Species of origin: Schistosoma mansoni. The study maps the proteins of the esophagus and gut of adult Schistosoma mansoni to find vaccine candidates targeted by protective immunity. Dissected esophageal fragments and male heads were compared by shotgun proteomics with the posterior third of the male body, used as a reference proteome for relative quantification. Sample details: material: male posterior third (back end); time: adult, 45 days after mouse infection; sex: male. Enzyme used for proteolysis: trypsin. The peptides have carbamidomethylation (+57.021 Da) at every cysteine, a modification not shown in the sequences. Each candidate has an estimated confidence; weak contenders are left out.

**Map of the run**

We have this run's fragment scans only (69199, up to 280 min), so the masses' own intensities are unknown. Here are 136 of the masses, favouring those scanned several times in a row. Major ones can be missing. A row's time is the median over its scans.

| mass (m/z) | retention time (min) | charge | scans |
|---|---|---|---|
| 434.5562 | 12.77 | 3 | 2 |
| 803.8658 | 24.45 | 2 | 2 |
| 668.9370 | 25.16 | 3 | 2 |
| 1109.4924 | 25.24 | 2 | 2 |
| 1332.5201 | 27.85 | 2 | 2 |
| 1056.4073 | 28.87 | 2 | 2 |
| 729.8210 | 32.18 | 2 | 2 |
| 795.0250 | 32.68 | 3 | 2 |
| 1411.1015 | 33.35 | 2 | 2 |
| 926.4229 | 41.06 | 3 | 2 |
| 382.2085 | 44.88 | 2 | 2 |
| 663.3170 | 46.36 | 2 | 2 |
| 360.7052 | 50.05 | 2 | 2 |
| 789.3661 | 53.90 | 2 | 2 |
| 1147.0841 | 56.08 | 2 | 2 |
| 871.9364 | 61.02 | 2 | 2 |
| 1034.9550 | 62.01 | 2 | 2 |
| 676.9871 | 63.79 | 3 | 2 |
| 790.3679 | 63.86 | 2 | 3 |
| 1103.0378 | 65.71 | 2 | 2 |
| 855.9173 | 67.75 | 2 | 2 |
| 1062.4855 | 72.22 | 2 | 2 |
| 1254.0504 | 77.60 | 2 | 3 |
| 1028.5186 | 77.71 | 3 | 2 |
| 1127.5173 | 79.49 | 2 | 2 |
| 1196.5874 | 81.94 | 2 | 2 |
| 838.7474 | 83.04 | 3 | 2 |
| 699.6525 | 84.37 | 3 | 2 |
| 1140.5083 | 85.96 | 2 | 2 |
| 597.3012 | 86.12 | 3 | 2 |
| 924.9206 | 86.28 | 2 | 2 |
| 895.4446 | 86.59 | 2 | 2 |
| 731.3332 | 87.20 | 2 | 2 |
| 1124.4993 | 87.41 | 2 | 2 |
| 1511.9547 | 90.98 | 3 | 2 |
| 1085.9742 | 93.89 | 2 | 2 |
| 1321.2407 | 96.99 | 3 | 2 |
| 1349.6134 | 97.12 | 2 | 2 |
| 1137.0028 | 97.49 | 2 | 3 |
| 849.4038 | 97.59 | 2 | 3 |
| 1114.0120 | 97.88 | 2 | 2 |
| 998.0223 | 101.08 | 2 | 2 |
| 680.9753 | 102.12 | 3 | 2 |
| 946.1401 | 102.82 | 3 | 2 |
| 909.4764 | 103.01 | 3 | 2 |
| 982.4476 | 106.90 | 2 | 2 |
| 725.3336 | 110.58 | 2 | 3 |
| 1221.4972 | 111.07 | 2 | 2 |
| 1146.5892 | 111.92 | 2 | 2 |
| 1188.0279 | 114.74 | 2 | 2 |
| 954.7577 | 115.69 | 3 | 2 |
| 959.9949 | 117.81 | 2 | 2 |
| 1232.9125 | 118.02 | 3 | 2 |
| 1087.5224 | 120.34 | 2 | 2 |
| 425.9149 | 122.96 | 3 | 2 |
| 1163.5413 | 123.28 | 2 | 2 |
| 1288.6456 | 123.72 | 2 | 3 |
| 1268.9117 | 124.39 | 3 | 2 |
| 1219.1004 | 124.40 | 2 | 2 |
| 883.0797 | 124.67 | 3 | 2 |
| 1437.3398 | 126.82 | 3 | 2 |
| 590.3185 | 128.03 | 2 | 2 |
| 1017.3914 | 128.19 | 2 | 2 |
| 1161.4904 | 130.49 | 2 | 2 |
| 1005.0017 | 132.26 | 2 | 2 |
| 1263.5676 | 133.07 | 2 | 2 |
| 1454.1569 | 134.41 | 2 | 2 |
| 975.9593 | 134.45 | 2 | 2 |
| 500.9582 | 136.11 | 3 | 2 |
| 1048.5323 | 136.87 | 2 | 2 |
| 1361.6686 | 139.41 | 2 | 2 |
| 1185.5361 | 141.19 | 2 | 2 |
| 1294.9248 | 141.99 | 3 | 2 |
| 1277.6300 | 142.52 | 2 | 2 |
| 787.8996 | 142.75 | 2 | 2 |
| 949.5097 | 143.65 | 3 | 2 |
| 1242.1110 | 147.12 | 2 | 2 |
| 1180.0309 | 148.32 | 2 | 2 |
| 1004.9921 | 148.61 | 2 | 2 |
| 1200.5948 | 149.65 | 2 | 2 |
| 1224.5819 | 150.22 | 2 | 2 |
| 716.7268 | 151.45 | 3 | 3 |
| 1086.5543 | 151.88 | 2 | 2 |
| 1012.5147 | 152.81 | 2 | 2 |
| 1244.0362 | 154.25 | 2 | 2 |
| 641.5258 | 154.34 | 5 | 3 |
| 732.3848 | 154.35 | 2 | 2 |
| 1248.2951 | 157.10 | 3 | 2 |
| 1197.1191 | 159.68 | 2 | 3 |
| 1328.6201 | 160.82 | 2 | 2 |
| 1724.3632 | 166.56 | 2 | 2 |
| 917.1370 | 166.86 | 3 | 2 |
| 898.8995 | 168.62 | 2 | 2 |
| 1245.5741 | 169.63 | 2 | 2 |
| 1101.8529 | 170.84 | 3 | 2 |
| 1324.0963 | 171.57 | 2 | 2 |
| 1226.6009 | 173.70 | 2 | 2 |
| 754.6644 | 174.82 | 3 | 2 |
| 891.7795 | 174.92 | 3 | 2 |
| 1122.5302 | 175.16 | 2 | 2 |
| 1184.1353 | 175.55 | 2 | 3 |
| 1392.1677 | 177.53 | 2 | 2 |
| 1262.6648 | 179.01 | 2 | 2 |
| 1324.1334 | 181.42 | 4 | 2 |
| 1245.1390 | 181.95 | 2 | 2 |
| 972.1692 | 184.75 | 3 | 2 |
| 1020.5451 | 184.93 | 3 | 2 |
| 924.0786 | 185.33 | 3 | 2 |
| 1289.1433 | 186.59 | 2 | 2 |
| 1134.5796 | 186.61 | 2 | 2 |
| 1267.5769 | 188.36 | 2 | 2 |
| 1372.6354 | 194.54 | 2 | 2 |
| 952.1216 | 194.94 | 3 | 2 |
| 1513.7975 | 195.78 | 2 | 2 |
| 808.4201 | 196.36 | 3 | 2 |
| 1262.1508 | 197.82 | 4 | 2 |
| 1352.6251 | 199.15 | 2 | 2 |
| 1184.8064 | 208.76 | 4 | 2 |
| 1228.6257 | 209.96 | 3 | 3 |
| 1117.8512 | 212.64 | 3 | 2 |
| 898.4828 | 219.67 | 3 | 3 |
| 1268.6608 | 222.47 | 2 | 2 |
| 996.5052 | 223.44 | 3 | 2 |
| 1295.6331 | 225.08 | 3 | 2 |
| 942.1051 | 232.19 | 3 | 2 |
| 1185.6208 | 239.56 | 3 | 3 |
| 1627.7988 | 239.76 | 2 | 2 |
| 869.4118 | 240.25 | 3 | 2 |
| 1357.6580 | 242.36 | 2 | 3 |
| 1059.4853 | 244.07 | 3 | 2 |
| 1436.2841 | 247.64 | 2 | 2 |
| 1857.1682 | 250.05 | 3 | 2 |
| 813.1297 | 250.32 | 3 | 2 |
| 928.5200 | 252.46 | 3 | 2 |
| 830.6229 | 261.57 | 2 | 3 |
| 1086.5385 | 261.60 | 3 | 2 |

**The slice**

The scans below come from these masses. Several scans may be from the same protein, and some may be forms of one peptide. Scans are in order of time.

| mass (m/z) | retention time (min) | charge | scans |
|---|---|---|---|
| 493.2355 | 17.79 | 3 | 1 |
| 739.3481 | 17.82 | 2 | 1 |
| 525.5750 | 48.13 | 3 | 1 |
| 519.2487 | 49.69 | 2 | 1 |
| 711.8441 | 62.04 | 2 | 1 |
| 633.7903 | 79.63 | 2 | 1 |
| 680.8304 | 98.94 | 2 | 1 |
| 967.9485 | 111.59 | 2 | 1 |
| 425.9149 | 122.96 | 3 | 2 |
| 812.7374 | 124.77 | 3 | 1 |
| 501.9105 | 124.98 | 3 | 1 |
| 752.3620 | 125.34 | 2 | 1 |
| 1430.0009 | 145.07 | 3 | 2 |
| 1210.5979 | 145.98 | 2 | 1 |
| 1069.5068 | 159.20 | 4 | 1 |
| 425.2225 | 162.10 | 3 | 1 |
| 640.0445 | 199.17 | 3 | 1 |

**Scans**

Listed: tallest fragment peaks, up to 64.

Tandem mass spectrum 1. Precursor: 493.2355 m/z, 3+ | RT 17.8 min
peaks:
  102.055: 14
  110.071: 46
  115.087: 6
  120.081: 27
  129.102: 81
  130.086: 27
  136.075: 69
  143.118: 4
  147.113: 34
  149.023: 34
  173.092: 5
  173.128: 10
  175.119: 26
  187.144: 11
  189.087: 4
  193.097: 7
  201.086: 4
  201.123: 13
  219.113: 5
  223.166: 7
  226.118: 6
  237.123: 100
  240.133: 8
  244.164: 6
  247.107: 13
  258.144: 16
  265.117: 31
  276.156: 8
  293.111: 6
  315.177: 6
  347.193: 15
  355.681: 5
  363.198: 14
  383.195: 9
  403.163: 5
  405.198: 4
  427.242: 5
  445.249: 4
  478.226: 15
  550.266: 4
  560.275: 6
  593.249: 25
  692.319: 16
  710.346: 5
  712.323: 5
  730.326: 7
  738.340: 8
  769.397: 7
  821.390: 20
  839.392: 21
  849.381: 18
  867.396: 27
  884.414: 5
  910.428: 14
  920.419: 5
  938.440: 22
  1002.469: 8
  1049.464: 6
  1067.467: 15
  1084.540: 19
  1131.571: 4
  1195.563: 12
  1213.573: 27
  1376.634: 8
Likeliest peptide: TYESLDREHAEK, probability 99%
Protein: Reticulocalbin-3 (A0A3Q0KJY8)
Marked peaks:
  237.123 a2
  129.102 y1-H2O
  136.075 Imm-Y
  110.071 Imm-H
  147.113 y1
  265.117 b2
  130.086 y1-NH3
  1213.573 y10
  867.396 y7-NH3
  1084.540 y9
  258.144 y2-H2O
  347.193 y3
  102.055 Imm-E
  247.107 b2-H2O
  201.123 int. SL
  1195.563 y10-H2O
  173.128 int. SL-CO
  1376.634 y11
  276.156 y2
  769.397 y6
  293.111 int. YE
  173.092 int. AE-CO
  884.414 y7
  201.086 int. AE
  405.198 y10+++

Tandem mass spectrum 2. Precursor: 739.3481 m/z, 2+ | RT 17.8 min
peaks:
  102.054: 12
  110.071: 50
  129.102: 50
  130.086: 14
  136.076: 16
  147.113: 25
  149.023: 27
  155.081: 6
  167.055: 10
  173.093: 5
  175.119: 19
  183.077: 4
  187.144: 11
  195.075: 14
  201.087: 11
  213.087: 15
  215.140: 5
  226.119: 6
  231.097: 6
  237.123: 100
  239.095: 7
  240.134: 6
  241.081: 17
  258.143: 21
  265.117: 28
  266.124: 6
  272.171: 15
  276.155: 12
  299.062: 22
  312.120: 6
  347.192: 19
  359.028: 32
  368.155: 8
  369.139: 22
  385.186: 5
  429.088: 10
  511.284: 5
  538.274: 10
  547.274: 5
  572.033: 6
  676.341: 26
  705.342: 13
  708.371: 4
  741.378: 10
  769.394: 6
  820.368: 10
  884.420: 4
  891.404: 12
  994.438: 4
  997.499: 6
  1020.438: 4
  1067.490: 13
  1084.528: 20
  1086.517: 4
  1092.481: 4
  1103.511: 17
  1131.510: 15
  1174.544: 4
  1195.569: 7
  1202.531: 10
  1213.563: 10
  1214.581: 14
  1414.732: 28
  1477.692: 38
The same neutral mass as scan 1, at another charge and at about the same time. Shared peaks include that scan's b2, y1, y2, y3, y6, y7, y9 and y10.
Likeliest peptide: TYESLDREHAEK, probability 99%
Protein: Reticulocalbin-3 (A0A3Q0KJY8)
Marked peaks:
  237.123 a2
  129.102 y1-H2O
  110.071 Imm-H
  1477.692 precursor
  265.117 b2
  147.113 y1
  258.143 y2-H2O
  1084.528 y9
  347.192 y3
  1103.511 a9
  136.076 Imm-Y
  1131.510 b9
  130.086 y1-NH3
  102.054 Imm-E
  276.155 y2
  1213.563 y10
  1202.531 b10
  1195.569 y10-H2O
  769.394 y6
  997.499 y8
  884.420 y7
  994.438 b8
  1174.544 a10

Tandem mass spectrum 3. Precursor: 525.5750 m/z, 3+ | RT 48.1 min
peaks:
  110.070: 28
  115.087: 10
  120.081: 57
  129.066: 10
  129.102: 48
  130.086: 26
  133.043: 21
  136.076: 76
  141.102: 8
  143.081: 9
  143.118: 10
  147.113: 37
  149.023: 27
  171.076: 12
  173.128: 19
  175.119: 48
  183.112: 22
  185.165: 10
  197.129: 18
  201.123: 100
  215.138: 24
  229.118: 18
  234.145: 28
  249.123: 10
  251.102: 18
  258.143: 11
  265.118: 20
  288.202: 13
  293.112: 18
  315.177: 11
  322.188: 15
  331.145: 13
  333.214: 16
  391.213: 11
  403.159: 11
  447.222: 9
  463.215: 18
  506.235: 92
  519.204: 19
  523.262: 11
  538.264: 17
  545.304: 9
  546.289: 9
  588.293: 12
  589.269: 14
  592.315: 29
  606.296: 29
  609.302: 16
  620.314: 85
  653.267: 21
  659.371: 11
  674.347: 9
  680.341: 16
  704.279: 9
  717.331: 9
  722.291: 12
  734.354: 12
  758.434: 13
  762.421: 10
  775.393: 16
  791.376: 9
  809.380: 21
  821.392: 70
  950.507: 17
Likeliest peptide: RAYDM(ox)CGICVVSK, probability 99%
Protein: Innexin (inx, G4V7R2)
Marked peaks:
  506.235 b4
  136.076 Imm-Y
  129.102 y1-H2O
  147.113 y1
  592.315 y5
  234.145 y2
  130.086 y1-NH3
  653.267 b5
  133.043 Imm-C(cam)
  333.214 y3
  331.145 int. CGI
  391.213 b3
  762.421 y7

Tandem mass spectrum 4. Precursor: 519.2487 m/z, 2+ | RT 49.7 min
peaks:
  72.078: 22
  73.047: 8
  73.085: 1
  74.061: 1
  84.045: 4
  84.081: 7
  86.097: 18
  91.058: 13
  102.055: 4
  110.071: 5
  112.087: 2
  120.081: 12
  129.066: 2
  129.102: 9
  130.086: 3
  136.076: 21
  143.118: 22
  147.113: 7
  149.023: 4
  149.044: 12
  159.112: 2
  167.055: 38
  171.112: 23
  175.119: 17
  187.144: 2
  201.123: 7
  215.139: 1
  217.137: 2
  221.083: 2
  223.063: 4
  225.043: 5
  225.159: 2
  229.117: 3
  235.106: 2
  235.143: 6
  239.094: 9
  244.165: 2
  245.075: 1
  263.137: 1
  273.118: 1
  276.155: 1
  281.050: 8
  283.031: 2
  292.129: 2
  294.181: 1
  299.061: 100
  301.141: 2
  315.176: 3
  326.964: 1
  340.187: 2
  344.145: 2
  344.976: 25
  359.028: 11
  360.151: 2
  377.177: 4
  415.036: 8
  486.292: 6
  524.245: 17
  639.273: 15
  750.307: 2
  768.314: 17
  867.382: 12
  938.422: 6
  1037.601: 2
Likeliest peptide: VAVEDFSDR, probability 99%
Protein: Innexin (inx, G4V7R2)
Marked peaks:
  171.112 b2
  143.118 a2
  768.314 y6
  524.245 y4
  175.119 y1
  639.273 y5
  867.382 y7
  120.081 Imm-F
  938.422 y8
  102.055 Imm-E
  84.045 Imm-E-H2O
  377.177 y3
  750.307 y6-H2O
  344.145 int. VED
  112.087 Imm-R-NH3
  360.151 y3-NH3
  273.118 y2-NH3

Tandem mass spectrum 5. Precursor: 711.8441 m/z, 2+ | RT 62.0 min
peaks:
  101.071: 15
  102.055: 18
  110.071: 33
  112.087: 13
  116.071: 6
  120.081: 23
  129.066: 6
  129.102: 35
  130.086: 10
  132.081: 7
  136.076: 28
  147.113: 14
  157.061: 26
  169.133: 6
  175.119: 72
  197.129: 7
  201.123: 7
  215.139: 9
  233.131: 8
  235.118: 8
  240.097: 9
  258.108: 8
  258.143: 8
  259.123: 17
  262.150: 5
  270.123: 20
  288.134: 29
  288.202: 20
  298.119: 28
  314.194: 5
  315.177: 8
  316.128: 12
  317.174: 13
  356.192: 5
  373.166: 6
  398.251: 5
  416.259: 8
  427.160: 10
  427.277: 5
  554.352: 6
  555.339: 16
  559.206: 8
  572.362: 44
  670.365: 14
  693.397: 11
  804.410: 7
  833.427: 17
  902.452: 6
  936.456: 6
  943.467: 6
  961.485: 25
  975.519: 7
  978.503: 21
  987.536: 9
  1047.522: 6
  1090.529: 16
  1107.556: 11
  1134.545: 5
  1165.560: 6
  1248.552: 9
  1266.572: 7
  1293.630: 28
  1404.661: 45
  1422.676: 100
Likeliest peptide: EWEQYDQLRR, probability 99%
Protein: Innexin (inx, G4V7R2)
Marked peaks:
  1422.676 precursor
  175.119 y1
  572.362 y4
  288.134 a2
  1293.630 y9
  298.119 b2-H2O
  136.076 Imm-Y
  961.485 y7-NH3
  978.503 y7
  102.055 a1
  833.427 y6-NH3
  1090.529 y8-NH3
  555.339 y4-NH3
  101.071 Imm-Q
  670.365 y5-NH3
  112.087 Imm-R-NH3
  316.128 b2
  1107.556 y8
  427.160 b3-H2O
  240.097 int. EQ-H2O
  1248.552 b9
  258.108 int. EQ
  554.352 y4-H2O
  427.277 y3-NH3
  314.194 y2-NH3
  398.251 int. QLR

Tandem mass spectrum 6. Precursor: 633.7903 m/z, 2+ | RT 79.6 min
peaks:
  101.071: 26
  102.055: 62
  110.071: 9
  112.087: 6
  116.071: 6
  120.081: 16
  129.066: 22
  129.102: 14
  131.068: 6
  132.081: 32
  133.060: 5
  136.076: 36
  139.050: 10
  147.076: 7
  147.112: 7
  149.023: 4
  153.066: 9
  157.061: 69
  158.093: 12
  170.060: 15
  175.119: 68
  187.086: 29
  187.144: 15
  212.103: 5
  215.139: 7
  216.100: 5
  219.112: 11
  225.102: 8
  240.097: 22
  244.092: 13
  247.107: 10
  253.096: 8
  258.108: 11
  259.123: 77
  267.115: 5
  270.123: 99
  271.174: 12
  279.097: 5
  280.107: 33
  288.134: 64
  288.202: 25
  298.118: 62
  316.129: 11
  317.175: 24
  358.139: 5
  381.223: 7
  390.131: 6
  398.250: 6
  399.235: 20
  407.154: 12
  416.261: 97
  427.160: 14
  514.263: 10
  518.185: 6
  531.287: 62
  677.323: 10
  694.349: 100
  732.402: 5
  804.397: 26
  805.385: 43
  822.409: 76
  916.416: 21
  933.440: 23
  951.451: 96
Against scan 5, the neutral mass is about 156.11 Da lighter. Shared peaks include scan 5's b2 and y1. Moved by the same mass: scan 5's y4 to 416.261 (y3 here), y7 to 822.409 (y6 here), y8 to 951.451 (y7 here).
Likeliest peptide: EWEQYDQLR, probability 99%
Protein: Innexin (inx, G4V7R2)
Marked peaks:
  694.349 y5
  416.261 y3
  951.451 y7
  822.409 y6
  175.119 y1
  288.134 a2
  531.287 y4
  102.055 a1
  298.118 b2-H2O
  805.385 y6-NH3
  136.076 Imm-Y
  101.071 Imm-Q
  804.397 y6-H2O
  288.202 y2
  933.440 y7-H2O
  240.097 int. EQ-H2O
  399.235 y3-NH3
  427.160 b3-H2O
  244.092 int. DQ
  407.154 int. QYD
  158.093 y1-NH3
  271.174 y2-NH3
  316.129 b2
  258.108 int. EQ
  514.263 y4-NH3
  677.323 y5-NH3
  398.250 y3-H2O
  112.087 Imm-R-NH3
  279.097 int. YD

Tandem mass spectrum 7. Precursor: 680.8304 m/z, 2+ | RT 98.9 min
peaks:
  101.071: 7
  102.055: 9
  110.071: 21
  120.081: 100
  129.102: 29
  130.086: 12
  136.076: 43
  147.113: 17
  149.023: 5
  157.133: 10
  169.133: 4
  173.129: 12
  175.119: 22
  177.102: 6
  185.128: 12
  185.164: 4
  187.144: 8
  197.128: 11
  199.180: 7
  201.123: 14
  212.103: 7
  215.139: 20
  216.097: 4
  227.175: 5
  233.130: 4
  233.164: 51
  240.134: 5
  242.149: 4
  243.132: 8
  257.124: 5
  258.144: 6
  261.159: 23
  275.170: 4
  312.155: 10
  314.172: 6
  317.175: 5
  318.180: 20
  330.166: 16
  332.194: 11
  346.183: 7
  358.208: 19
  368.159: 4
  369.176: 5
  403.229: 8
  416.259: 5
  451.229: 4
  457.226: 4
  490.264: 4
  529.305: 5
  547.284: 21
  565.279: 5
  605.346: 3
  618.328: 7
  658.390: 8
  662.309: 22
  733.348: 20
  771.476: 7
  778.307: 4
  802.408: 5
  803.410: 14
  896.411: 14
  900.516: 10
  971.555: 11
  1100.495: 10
Likeliest peptide: FLGFYADGSAGQK, probability 99%
Protein: Innexin (inx, G4V7R2)
Marked peaks:
  120.081 Imm-F
  233.164 a2
  136.076 Imm-Y
  129.102 y1-H2O
  261.159 b2
  662.309 y7
  547.284 y6
  318.180 b3
  733.348 y8
  147.113 y1
  896.411 y9
  130.086 y1-NH3
  332.194 y3
  1100.495 y11
  403.229 y4
  101.071 Imm-Q
  258.144 y2-NH3
  257.124 int. AGQ
  368.159 int. GFY
  490.264 y5
  216.097 int. GSA
  275.170 y2
Likely also present: LTDILPSPYPNK/2 at m/z 679.37, with b2 215.139, b3 330.166, y3 358.208, y5 618.328, y7 802.408

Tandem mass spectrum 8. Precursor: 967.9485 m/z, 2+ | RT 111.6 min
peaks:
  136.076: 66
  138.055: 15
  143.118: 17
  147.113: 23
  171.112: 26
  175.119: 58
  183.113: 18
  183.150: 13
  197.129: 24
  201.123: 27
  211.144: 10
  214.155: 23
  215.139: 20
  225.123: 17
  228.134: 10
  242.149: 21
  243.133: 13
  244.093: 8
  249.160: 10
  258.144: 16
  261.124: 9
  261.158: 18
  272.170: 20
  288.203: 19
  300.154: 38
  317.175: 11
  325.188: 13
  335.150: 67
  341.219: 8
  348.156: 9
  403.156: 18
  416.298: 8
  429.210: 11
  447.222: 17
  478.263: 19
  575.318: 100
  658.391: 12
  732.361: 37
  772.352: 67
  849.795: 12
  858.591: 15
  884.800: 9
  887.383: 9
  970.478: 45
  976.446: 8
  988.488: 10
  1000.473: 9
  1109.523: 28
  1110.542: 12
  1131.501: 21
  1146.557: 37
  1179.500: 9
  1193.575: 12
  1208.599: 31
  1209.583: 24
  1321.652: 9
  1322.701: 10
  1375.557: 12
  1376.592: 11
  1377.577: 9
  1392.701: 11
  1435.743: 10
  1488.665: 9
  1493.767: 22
Likeliest peptide: VAEFLEDMIDGHKDCR, probability 90%
Protein: Innexin (inx, G4V7R2)
Marked peaks:
  335.150 y2
  772.352 y6
  175.119 y1
  300.154 b3
  171.112 b2
  1131.501 y9
  143.118 a2
  447.222 b4
  1375.557 y11
  429.210 b4-H2O
  887.383 y7
  348.156 int. AEF
  1000.473 y8
  1488.665 y12

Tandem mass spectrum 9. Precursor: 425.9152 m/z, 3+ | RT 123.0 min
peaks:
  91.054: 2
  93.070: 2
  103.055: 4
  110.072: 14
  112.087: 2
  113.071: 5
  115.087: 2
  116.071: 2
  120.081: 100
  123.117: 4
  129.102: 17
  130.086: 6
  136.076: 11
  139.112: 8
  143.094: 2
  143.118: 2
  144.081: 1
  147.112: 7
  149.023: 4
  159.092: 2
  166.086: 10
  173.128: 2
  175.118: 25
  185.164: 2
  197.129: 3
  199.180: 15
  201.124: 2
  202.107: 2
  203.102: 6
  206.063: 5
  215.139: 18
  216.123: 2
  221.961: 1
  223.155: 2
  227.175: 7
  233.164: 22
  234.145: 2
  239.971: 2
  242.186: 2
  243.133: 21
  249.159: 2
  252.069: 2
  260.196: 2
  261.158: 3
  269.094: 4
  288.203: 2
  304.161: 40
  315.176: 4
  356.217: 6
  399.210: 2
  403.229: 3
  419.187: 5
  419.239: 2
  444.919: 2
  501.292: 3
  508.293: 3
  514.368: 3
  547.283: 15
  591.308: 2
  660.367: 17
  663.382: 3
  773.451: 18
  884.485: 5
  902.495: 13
Likeliest peptide: FILELLKDER, probability 99%
Protein: Reticulocalbin-3 (A0A3Q0KJY8)
Marked peaks:
  120.081 Imm-F
  304.161 y2
  175.118 y1
  233.164 a2
  243.133 int. LE
  215.139 int. LE-CO
  773.451 y6
  660.367 y5
  199.180 int. IL-CO
  547.283 y4
  902.495 y7
  227.175 int. IL
  356.217 int. ILE
  419.187 y3
  884.485 y7-H2O
  261.158 b2
  508.293 y8++
  112.087 Imm-R-NH3
  242.186 int. LK

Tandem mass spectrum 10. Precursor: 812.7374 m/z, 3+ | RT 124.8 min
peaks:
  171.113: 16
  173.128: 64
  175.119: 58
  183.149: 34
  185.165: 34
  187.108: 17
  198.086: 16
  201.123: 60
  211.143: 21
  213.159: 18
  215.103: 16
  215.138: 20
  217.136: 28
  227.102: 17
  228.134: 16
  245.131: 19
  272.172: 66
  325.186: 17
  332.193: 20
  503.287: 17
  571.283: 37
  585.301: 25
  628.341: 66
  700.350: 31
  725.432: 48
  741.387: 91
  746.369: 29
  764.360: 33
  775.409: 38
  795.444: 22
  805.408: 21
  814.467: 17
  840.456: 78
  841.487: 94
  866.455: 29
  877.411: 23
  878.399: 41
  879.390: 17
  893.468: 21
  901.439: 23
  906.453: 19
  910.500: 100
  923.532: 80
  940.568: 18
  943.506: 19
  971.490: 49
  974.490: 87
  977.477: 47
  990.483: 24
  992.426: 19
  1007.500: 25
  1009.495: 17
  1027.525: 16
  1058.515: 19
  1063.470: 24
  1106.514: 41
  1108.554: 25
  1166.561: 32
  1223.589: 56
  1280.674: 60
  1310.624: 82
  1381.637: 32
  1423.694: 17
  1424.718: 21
Likeliest peptide: LVGAENAYTAQCALPINM(ox)LNEK, probability 60%
Protein: Innexin (inx, G4V7R2), if the peptide is right
Marked peaks:
  910.500 y8-CH4SO
  974.490 y8
  185.165 a2
  764.360 y6
  990.483 b10
  901.439 b9-H2O
  213.159 b2
  503.287 y4

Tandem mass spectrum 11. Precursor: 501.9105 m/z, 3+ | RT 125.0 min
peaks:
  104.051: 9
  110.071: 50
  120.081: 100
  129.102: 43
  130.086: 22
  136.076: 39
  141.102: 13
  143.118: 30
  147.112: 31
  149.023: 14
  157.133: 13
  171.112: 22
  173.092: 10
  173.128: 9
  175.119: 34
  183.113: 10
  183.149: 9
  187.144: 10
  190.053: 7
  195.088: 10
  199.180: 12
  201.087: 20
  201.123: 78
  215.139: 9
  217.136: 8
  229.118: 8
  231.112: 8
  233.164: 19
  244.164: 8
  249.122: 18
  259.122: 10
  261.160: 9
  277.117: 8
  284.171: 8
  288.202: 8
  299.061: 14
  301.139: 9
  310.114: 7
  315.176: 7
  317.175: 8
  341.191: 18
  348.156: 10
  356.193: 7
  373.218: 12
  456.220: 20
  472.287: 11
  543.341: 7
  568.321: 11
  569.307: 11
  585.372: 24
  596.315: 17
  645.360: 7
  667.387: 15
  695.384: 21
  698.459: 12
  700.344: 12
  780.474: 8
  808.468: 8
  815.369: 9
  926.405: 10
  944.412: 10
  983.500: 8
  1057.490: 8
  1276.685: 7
Against scan 8, the neutral mass is about 431.17 Da lighter. The peaks in common include scan 8's b2. Shifted by that mass: that scan's y7 to 456.220 (y4 here), y8 to 569.307 (y5 here), y9 to 700.344 (y6 here), y12 to 1057.490 (y9 here).
Likeliest peptide: VAEFLEDMIDGHK, probability 99%
Protein: Innexin (inx, G4V7R2)
Marked peaks:
  120.081 Imm-F
  110.071 Imm-H
  129.102 y1-H2O
  147.112 y1
  143.118 a2
  171.112 b2
  130.086 y1-NH3
  456.220 y4
  341.191 y3
  700.344 y6
  569.307 y5
  944.412 y8
  926.405 y8-H2O
  348.156 int. AEF
  104.051 Imm-M
  815.369 y7
  1057.490 y9
  284.171 y2
  310.114 int. DGH
Likely also present: RGDGPIVLILVPTR/3 at m/z 502.64, with y1 175.119, y3 373.218, y4 472.287, y5 585.372, b6 596.315, b7 695.384, b8 808.468

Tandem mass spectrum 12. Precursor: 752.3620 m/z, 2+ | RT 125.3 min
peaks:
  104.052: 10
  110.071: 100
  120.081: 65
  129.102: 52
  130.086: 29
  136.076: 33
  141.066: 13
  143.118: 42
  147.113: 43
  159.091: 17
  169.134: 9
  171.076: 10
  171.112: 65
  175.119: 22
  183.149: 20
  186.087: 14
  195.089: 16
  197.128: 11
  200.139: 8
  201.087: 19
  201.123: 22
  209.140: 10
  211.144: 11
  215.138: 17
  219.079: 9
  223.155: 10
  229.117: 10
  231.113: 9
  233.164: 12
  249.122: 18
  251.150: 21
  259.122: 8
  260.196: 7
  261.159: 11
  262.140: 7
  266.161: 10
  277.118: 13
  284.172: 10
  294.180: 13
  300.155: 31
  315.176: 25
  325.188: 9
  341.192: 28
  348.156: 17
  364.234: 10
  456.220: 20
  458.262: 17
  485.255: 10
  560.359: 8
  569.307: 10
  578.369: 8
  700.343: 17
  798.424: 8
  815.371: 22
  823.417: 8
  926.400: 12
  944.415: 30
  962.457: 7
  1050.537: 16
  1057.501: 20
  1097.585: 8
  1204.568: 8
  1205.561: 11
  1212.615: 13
The same neutral mass as scan 11, in a different charge state and at about the same time. Recurring here: that scan's y2, y3, y4, y5, y6, y7, y8 and y9.
Likeliest peptide: VAEFLEDMIDGHK, probability 99%
Protein: Innexin (inx, G4V7R2)
Marked peaks:
  110.071 Imm-H
  120.081 Imm-F
  171.112 b2
  129.102 y1-H2O
  147.113 y1
  143.118 a2
  300.155 b3
  944.415 y8
  130.086 y1-NH3
  341.192 y3
  815.371 y7
  201.123 int. ID-CO
  1057.501 y9
  456.220 y4
  201.087 int. AE
  249.122 int. EF-CO
  348.156 int. AEF
  700.343 y6
  195.089 int. GH
  277.118 int. EF
  233.164 int. FL-CO
  926.400 y8-H2O
  261.159 int. FL
  1205.561 y10 13C
  229.117 int. ID
  569.307 y5
  284.172 y2
  104.052 Imm-M
  266.161 y2-H2O
  1204.568 y10

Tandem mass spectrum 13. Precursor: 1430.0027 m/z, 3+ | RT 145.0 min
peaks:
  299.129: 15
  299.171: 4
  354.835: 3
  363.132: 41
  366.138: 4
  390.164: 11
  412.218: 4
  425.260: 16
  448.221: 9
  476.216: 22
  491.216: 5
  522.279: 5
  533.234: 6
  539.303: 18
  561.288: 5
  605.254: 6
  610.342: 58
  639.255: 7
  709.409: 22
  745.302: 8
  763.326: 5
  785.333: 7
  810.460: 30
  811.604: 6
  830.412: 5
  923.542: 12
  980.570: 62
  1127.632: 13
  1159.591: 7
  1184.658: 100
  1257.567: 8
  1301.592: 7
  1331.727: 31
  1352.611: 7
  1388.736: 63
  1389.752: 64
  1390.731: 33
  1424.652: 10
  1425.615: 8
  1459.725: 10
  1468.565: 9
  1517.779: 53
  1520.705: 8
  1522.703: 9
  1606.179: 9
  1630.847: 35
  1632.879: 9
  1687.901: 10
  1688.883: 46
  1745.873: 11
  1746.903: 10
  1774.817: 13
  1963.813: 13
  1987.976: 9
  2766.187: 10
Likeliest peptide: SM(ox)QLGKPYETNSAVTAM(ox)SNQENEDLEGFGFGLTVANHIR, probability 99%
Protein: Innexin (inx, G4V7R2)
Marked peaks:
  1184.658 y11
  1388.736 y13
  980.570 y9
  610.342 y5
  1517.779 y14
  363.132 b3
  1630.847 y15
  1331.727 y12
  810.460 y7
  709.409 y6
  476.216 b4
  539.303 y4
  425.260 y3
  1127.632 y10
  923.542 y8
  390.164 int. PYE
  1745.873 y16
  1424.652 y26-NH3++
  1522.703 b14
  448.221 a4
  1352.611 b12
  605.254 int. PYETN
  533.234 b5
  491.216 int. PYET
  522.279 y4-NH3
  299.171 int. QLG
  412.218 b4-CH4SO

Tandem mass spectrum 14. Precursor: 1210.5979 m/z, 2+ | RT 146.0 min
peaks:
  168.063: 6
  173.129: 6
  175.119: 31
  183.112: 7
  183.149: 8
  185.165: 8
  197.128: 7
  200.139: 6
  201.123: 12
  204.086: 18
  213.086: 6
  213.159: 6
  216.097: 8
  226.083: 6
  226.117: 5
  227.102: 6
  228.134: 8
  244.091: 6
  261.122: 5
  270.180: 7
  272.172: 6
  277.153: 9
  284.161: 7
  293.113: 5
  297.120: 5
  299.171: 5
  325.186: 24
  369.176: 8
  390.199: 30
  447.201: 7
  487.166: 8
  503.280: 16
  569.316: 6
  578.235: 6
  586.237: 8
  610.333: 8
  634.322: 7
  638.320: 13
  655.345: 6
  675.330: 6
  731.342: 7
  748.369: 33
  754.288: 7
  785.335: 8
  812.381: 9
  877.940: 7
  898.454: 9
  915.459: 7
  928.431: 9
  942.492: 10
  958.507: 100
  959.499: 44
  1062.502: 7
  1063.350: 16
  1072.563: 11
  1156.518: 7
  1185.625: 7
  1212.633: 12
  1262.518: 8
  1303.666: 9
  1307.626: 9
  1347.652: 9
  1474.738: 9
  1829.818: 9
Likeliest peptide: LVGAENAYTAQCALPINMLNEK, probability 90%
Protein: Innexin (inx, G4V7R2)
Marked peaks:
  958.507 y8
  748.369 y6
  390.199 y3
  325.186 int. PIN
  503.280 y4
  638.320 b7-NH3
  185.165 a2
  228.134 int. VGA
  731.342 y6-NH3
  270.180 b3
  634.322 y5
  655.345 b7
  569.316 int. PINML
  213.159 b2

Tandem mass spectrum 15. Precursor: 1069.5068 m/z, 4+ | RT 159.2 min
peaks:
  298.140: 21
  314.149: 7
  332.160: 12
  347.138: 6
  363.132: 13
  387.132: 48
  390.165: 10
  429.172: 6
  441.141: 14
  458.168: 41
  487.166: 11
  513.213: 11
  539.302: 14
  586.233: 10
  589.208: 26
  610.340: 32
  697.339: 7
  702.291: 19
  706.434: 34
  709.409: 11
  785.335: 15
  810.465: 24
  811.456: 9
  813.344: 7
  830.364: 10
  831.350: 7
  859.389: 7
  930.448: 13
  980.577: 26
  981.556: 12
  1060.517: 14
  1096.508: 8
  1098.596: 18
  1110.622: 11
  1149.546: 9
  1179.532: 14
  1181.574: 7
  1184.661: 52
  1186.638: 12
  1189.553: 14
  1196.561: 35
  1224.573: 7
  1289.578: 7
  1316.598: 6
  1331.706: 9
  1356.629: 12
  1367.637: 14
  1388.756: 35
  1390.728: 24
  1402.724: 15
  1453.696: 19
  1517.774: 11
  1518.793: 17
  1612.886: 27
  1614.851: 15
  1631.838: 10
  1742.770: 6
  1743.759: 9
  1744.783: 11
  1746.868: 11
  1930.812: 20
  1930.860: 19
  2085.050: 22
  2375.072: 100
Likeliest peptide: SM(ox)QLGKPYETNSAVTAMSNQENEDLEGFGFGLTVANHIR via the M+3 peak, probability 30%; or SM(ox)QLGKPYETNSAVTAMSN(deam)QENEDLEGFGFGLTVANHIR via the M+2 peak, probability 15%; or SM(ox)QLGKPYETNSAVTAMSNQEN(deam)EDLEGFGFGLTVANHIR via the M+2 peak, probability 15%; or SMQLGKPYETNSAVTAM(ox)SNQENEDLEGFGFGLTVANHIR via the M+3 peak, probability 10%
Protein: Innexin (inx, G4V7R2), if the peptide is right
Marked peaks (first sequence):
  1184.661 y11
  1388.756 y13
  610.340 y5
  1612.886 y15-H2O
  980.577 y9
  810.465 y7
  539.302 y4
  363.132 b3
  709.409 y6
  1517.774 y14
  1110.622 y10-NH3
  390.165 int. PYE
  1331.706 y12
  1289.578 y23++
  1316.598 y24-NH3++

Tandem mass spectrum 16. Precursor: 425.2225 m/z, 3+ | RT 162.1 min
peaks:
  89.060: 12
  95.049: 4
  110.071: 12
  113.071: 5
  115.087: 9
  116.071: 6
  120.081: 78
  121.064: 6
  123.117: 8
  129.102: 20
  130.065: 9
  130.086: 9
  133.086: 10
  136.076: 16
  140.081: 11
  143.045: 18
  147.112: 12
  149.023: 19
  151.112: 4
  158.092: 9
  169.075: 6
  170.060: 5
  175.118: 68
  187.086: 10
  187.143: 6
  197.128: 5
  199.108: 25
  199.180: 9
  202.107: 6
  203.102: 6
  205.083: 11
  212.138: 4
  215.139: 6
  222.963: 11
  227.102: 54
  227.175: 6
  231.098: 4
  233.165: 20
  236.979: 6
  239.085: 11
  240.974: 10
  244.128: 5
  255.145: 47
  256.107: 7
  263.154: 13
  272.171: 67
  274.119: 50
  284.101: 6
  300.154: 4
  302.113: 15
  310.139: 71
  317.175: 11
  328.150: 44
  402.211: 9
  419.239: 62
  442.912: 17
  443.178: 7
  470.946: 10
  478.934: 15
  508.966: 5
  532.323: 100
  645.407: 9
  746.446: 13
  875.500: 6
Likeliest peptide: DWPETILFPR, probability 99%
Protein: Innexin (inx, G4V7R2)
Marked peaks:
  532.323 y4
  120.081 Imm-F
  310.139 int. PET-H2O
  175.118 y1
  272.171 y2
  419.239 y3
  227.102 int. PE
  274.119 a2
  255.145 y2-NH3
  328.150 int. PET
  199.108 int. PE-CO
  302.113 b2
  402.211 y3-NH3
  158.092 y1-NH3
  645.407 y5
  199.180 int. IL-CO
  284.101 b2-H2O
  875.500 y7
  187.143 int. TI-CO
  203.102 int. ET-CO
  227.175 int. IL
  215.139 int. TI
  197.128 int. TI-H2O
  231.098 int. ET

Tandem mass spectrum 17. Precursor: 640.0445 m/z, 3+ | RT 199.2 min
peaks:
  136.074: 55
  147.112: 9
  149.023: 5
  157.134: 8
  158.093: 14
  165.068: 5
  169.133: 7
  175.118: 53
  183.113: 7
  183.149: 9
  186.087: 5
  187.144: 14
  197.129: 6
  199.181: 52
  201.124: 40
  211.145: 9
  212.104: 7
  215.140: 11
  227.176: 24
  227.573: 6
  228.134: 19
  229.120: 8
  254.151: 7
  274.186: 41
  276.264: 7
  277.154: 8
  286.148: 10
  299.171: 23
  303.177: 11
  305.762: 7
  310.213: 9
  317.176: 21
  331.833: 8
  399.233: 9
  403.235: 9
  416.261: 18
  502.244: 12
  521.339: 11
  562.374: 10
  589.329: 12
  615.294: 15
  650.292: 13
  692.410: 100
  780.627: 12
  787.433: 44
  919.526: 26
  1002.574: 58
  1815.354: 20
Likeliest peptide: IITIINAIM(ox)QVYLIQR, probability 90%
Protein: Innexin (inx, G4V7R2)
Marked peaks:
  692.410 y5
  1002.574 y8-CH4SO
  136.074 Imm-Y
  175.118 y1
  199.181 a2
  787.433 y13-NH3++
  919.526 y7
  227.176 b2
  299.171 int. INA
  228.134 int. IN
  416.261 y3
  158.093 y1-NH3
  187.144 int. IT-CO
  303.177 y2
  215.140 int. IT
  286.148 y2-NH3
  310.213 b3-H2O
  399.233 y3-NH3
  277.154 int. YL
  197.129 int. IT-H2O
  186.087 int. NA

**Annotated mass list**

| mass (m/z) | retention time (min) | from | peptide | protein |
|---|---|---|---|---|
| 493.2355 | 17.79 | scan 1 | TYESLDREHAEK | Reticulocalbin-3 (A0A3Q0KJY8) |
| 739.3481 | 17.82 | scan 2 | TYESLDREHAEK | Reticulocalbin-3 (A0A3Q0KJY8) |
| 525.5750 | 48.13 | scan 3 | RAYDM(ox)CGICVVSK | inx |
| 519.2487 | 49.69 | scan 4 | VAVEDFSDR | inx |
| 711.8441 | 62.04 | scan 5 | EWEQYDQLRR | inx |
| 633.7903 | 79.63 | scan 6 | EWEQYDQLR | inx |
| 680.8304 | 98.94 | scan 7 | FLGFYADGSAGQK | inx |
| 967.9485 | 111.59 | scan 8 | VAEFLEDMIDGHKDCR | inx |
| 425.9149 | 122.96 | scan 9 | FILELLKDER | Reticulocalbin-3 (A0A3Q0KJY8) |
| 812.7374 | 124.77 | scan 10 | LVGAENAYTAQCALPINM(ox)LNEK (uncertain) | inx, if the peptide is right |
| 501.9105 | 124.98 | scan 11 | VAEFLEDMIDGHK | inx |
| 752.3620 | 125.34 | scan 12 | VAEFLEDMIDGHK | inx |
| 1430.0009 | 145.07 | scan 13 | SM(ox)QLGKPYETNSAVTAM(ox)SNQENEDLEGFGFGLTVANHIR | inx |
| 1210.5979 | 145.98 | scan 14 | LVGAENAYTAQCALPINMLNEK | inx |
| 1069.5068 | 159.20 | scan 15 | SM(ox)QLGKPYETNSAVTAMSNQENEDLEGFGFGLTVANHIR via the M+3 peak (only a guess) | inx, if the peptide is right |
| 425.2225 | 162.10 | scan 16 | DWPETILFPR | inx |
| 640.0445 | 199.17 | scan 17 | IITIINAIM(ox)QVYLIQR | inx |

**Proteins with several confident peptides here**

- Scans 1, 2 and 9: 2 peptides of Reticulocalbin-3 (A0A3Q0KJY8). These scans cover residues 71-82 and 123-132 of its 281 residues.
- Scans 3, 4, 5, 6, 7, 8, 11, 12, 13, 14, 16 and 17: 11 peptides of Innexin (inx, G4V7R2). These scans cover residues 19-27, 94-103, 165-180, 190-202, 217-284, 288-297 and 308-329 of its 458 residues. Scans 10 and 15 may belong here too.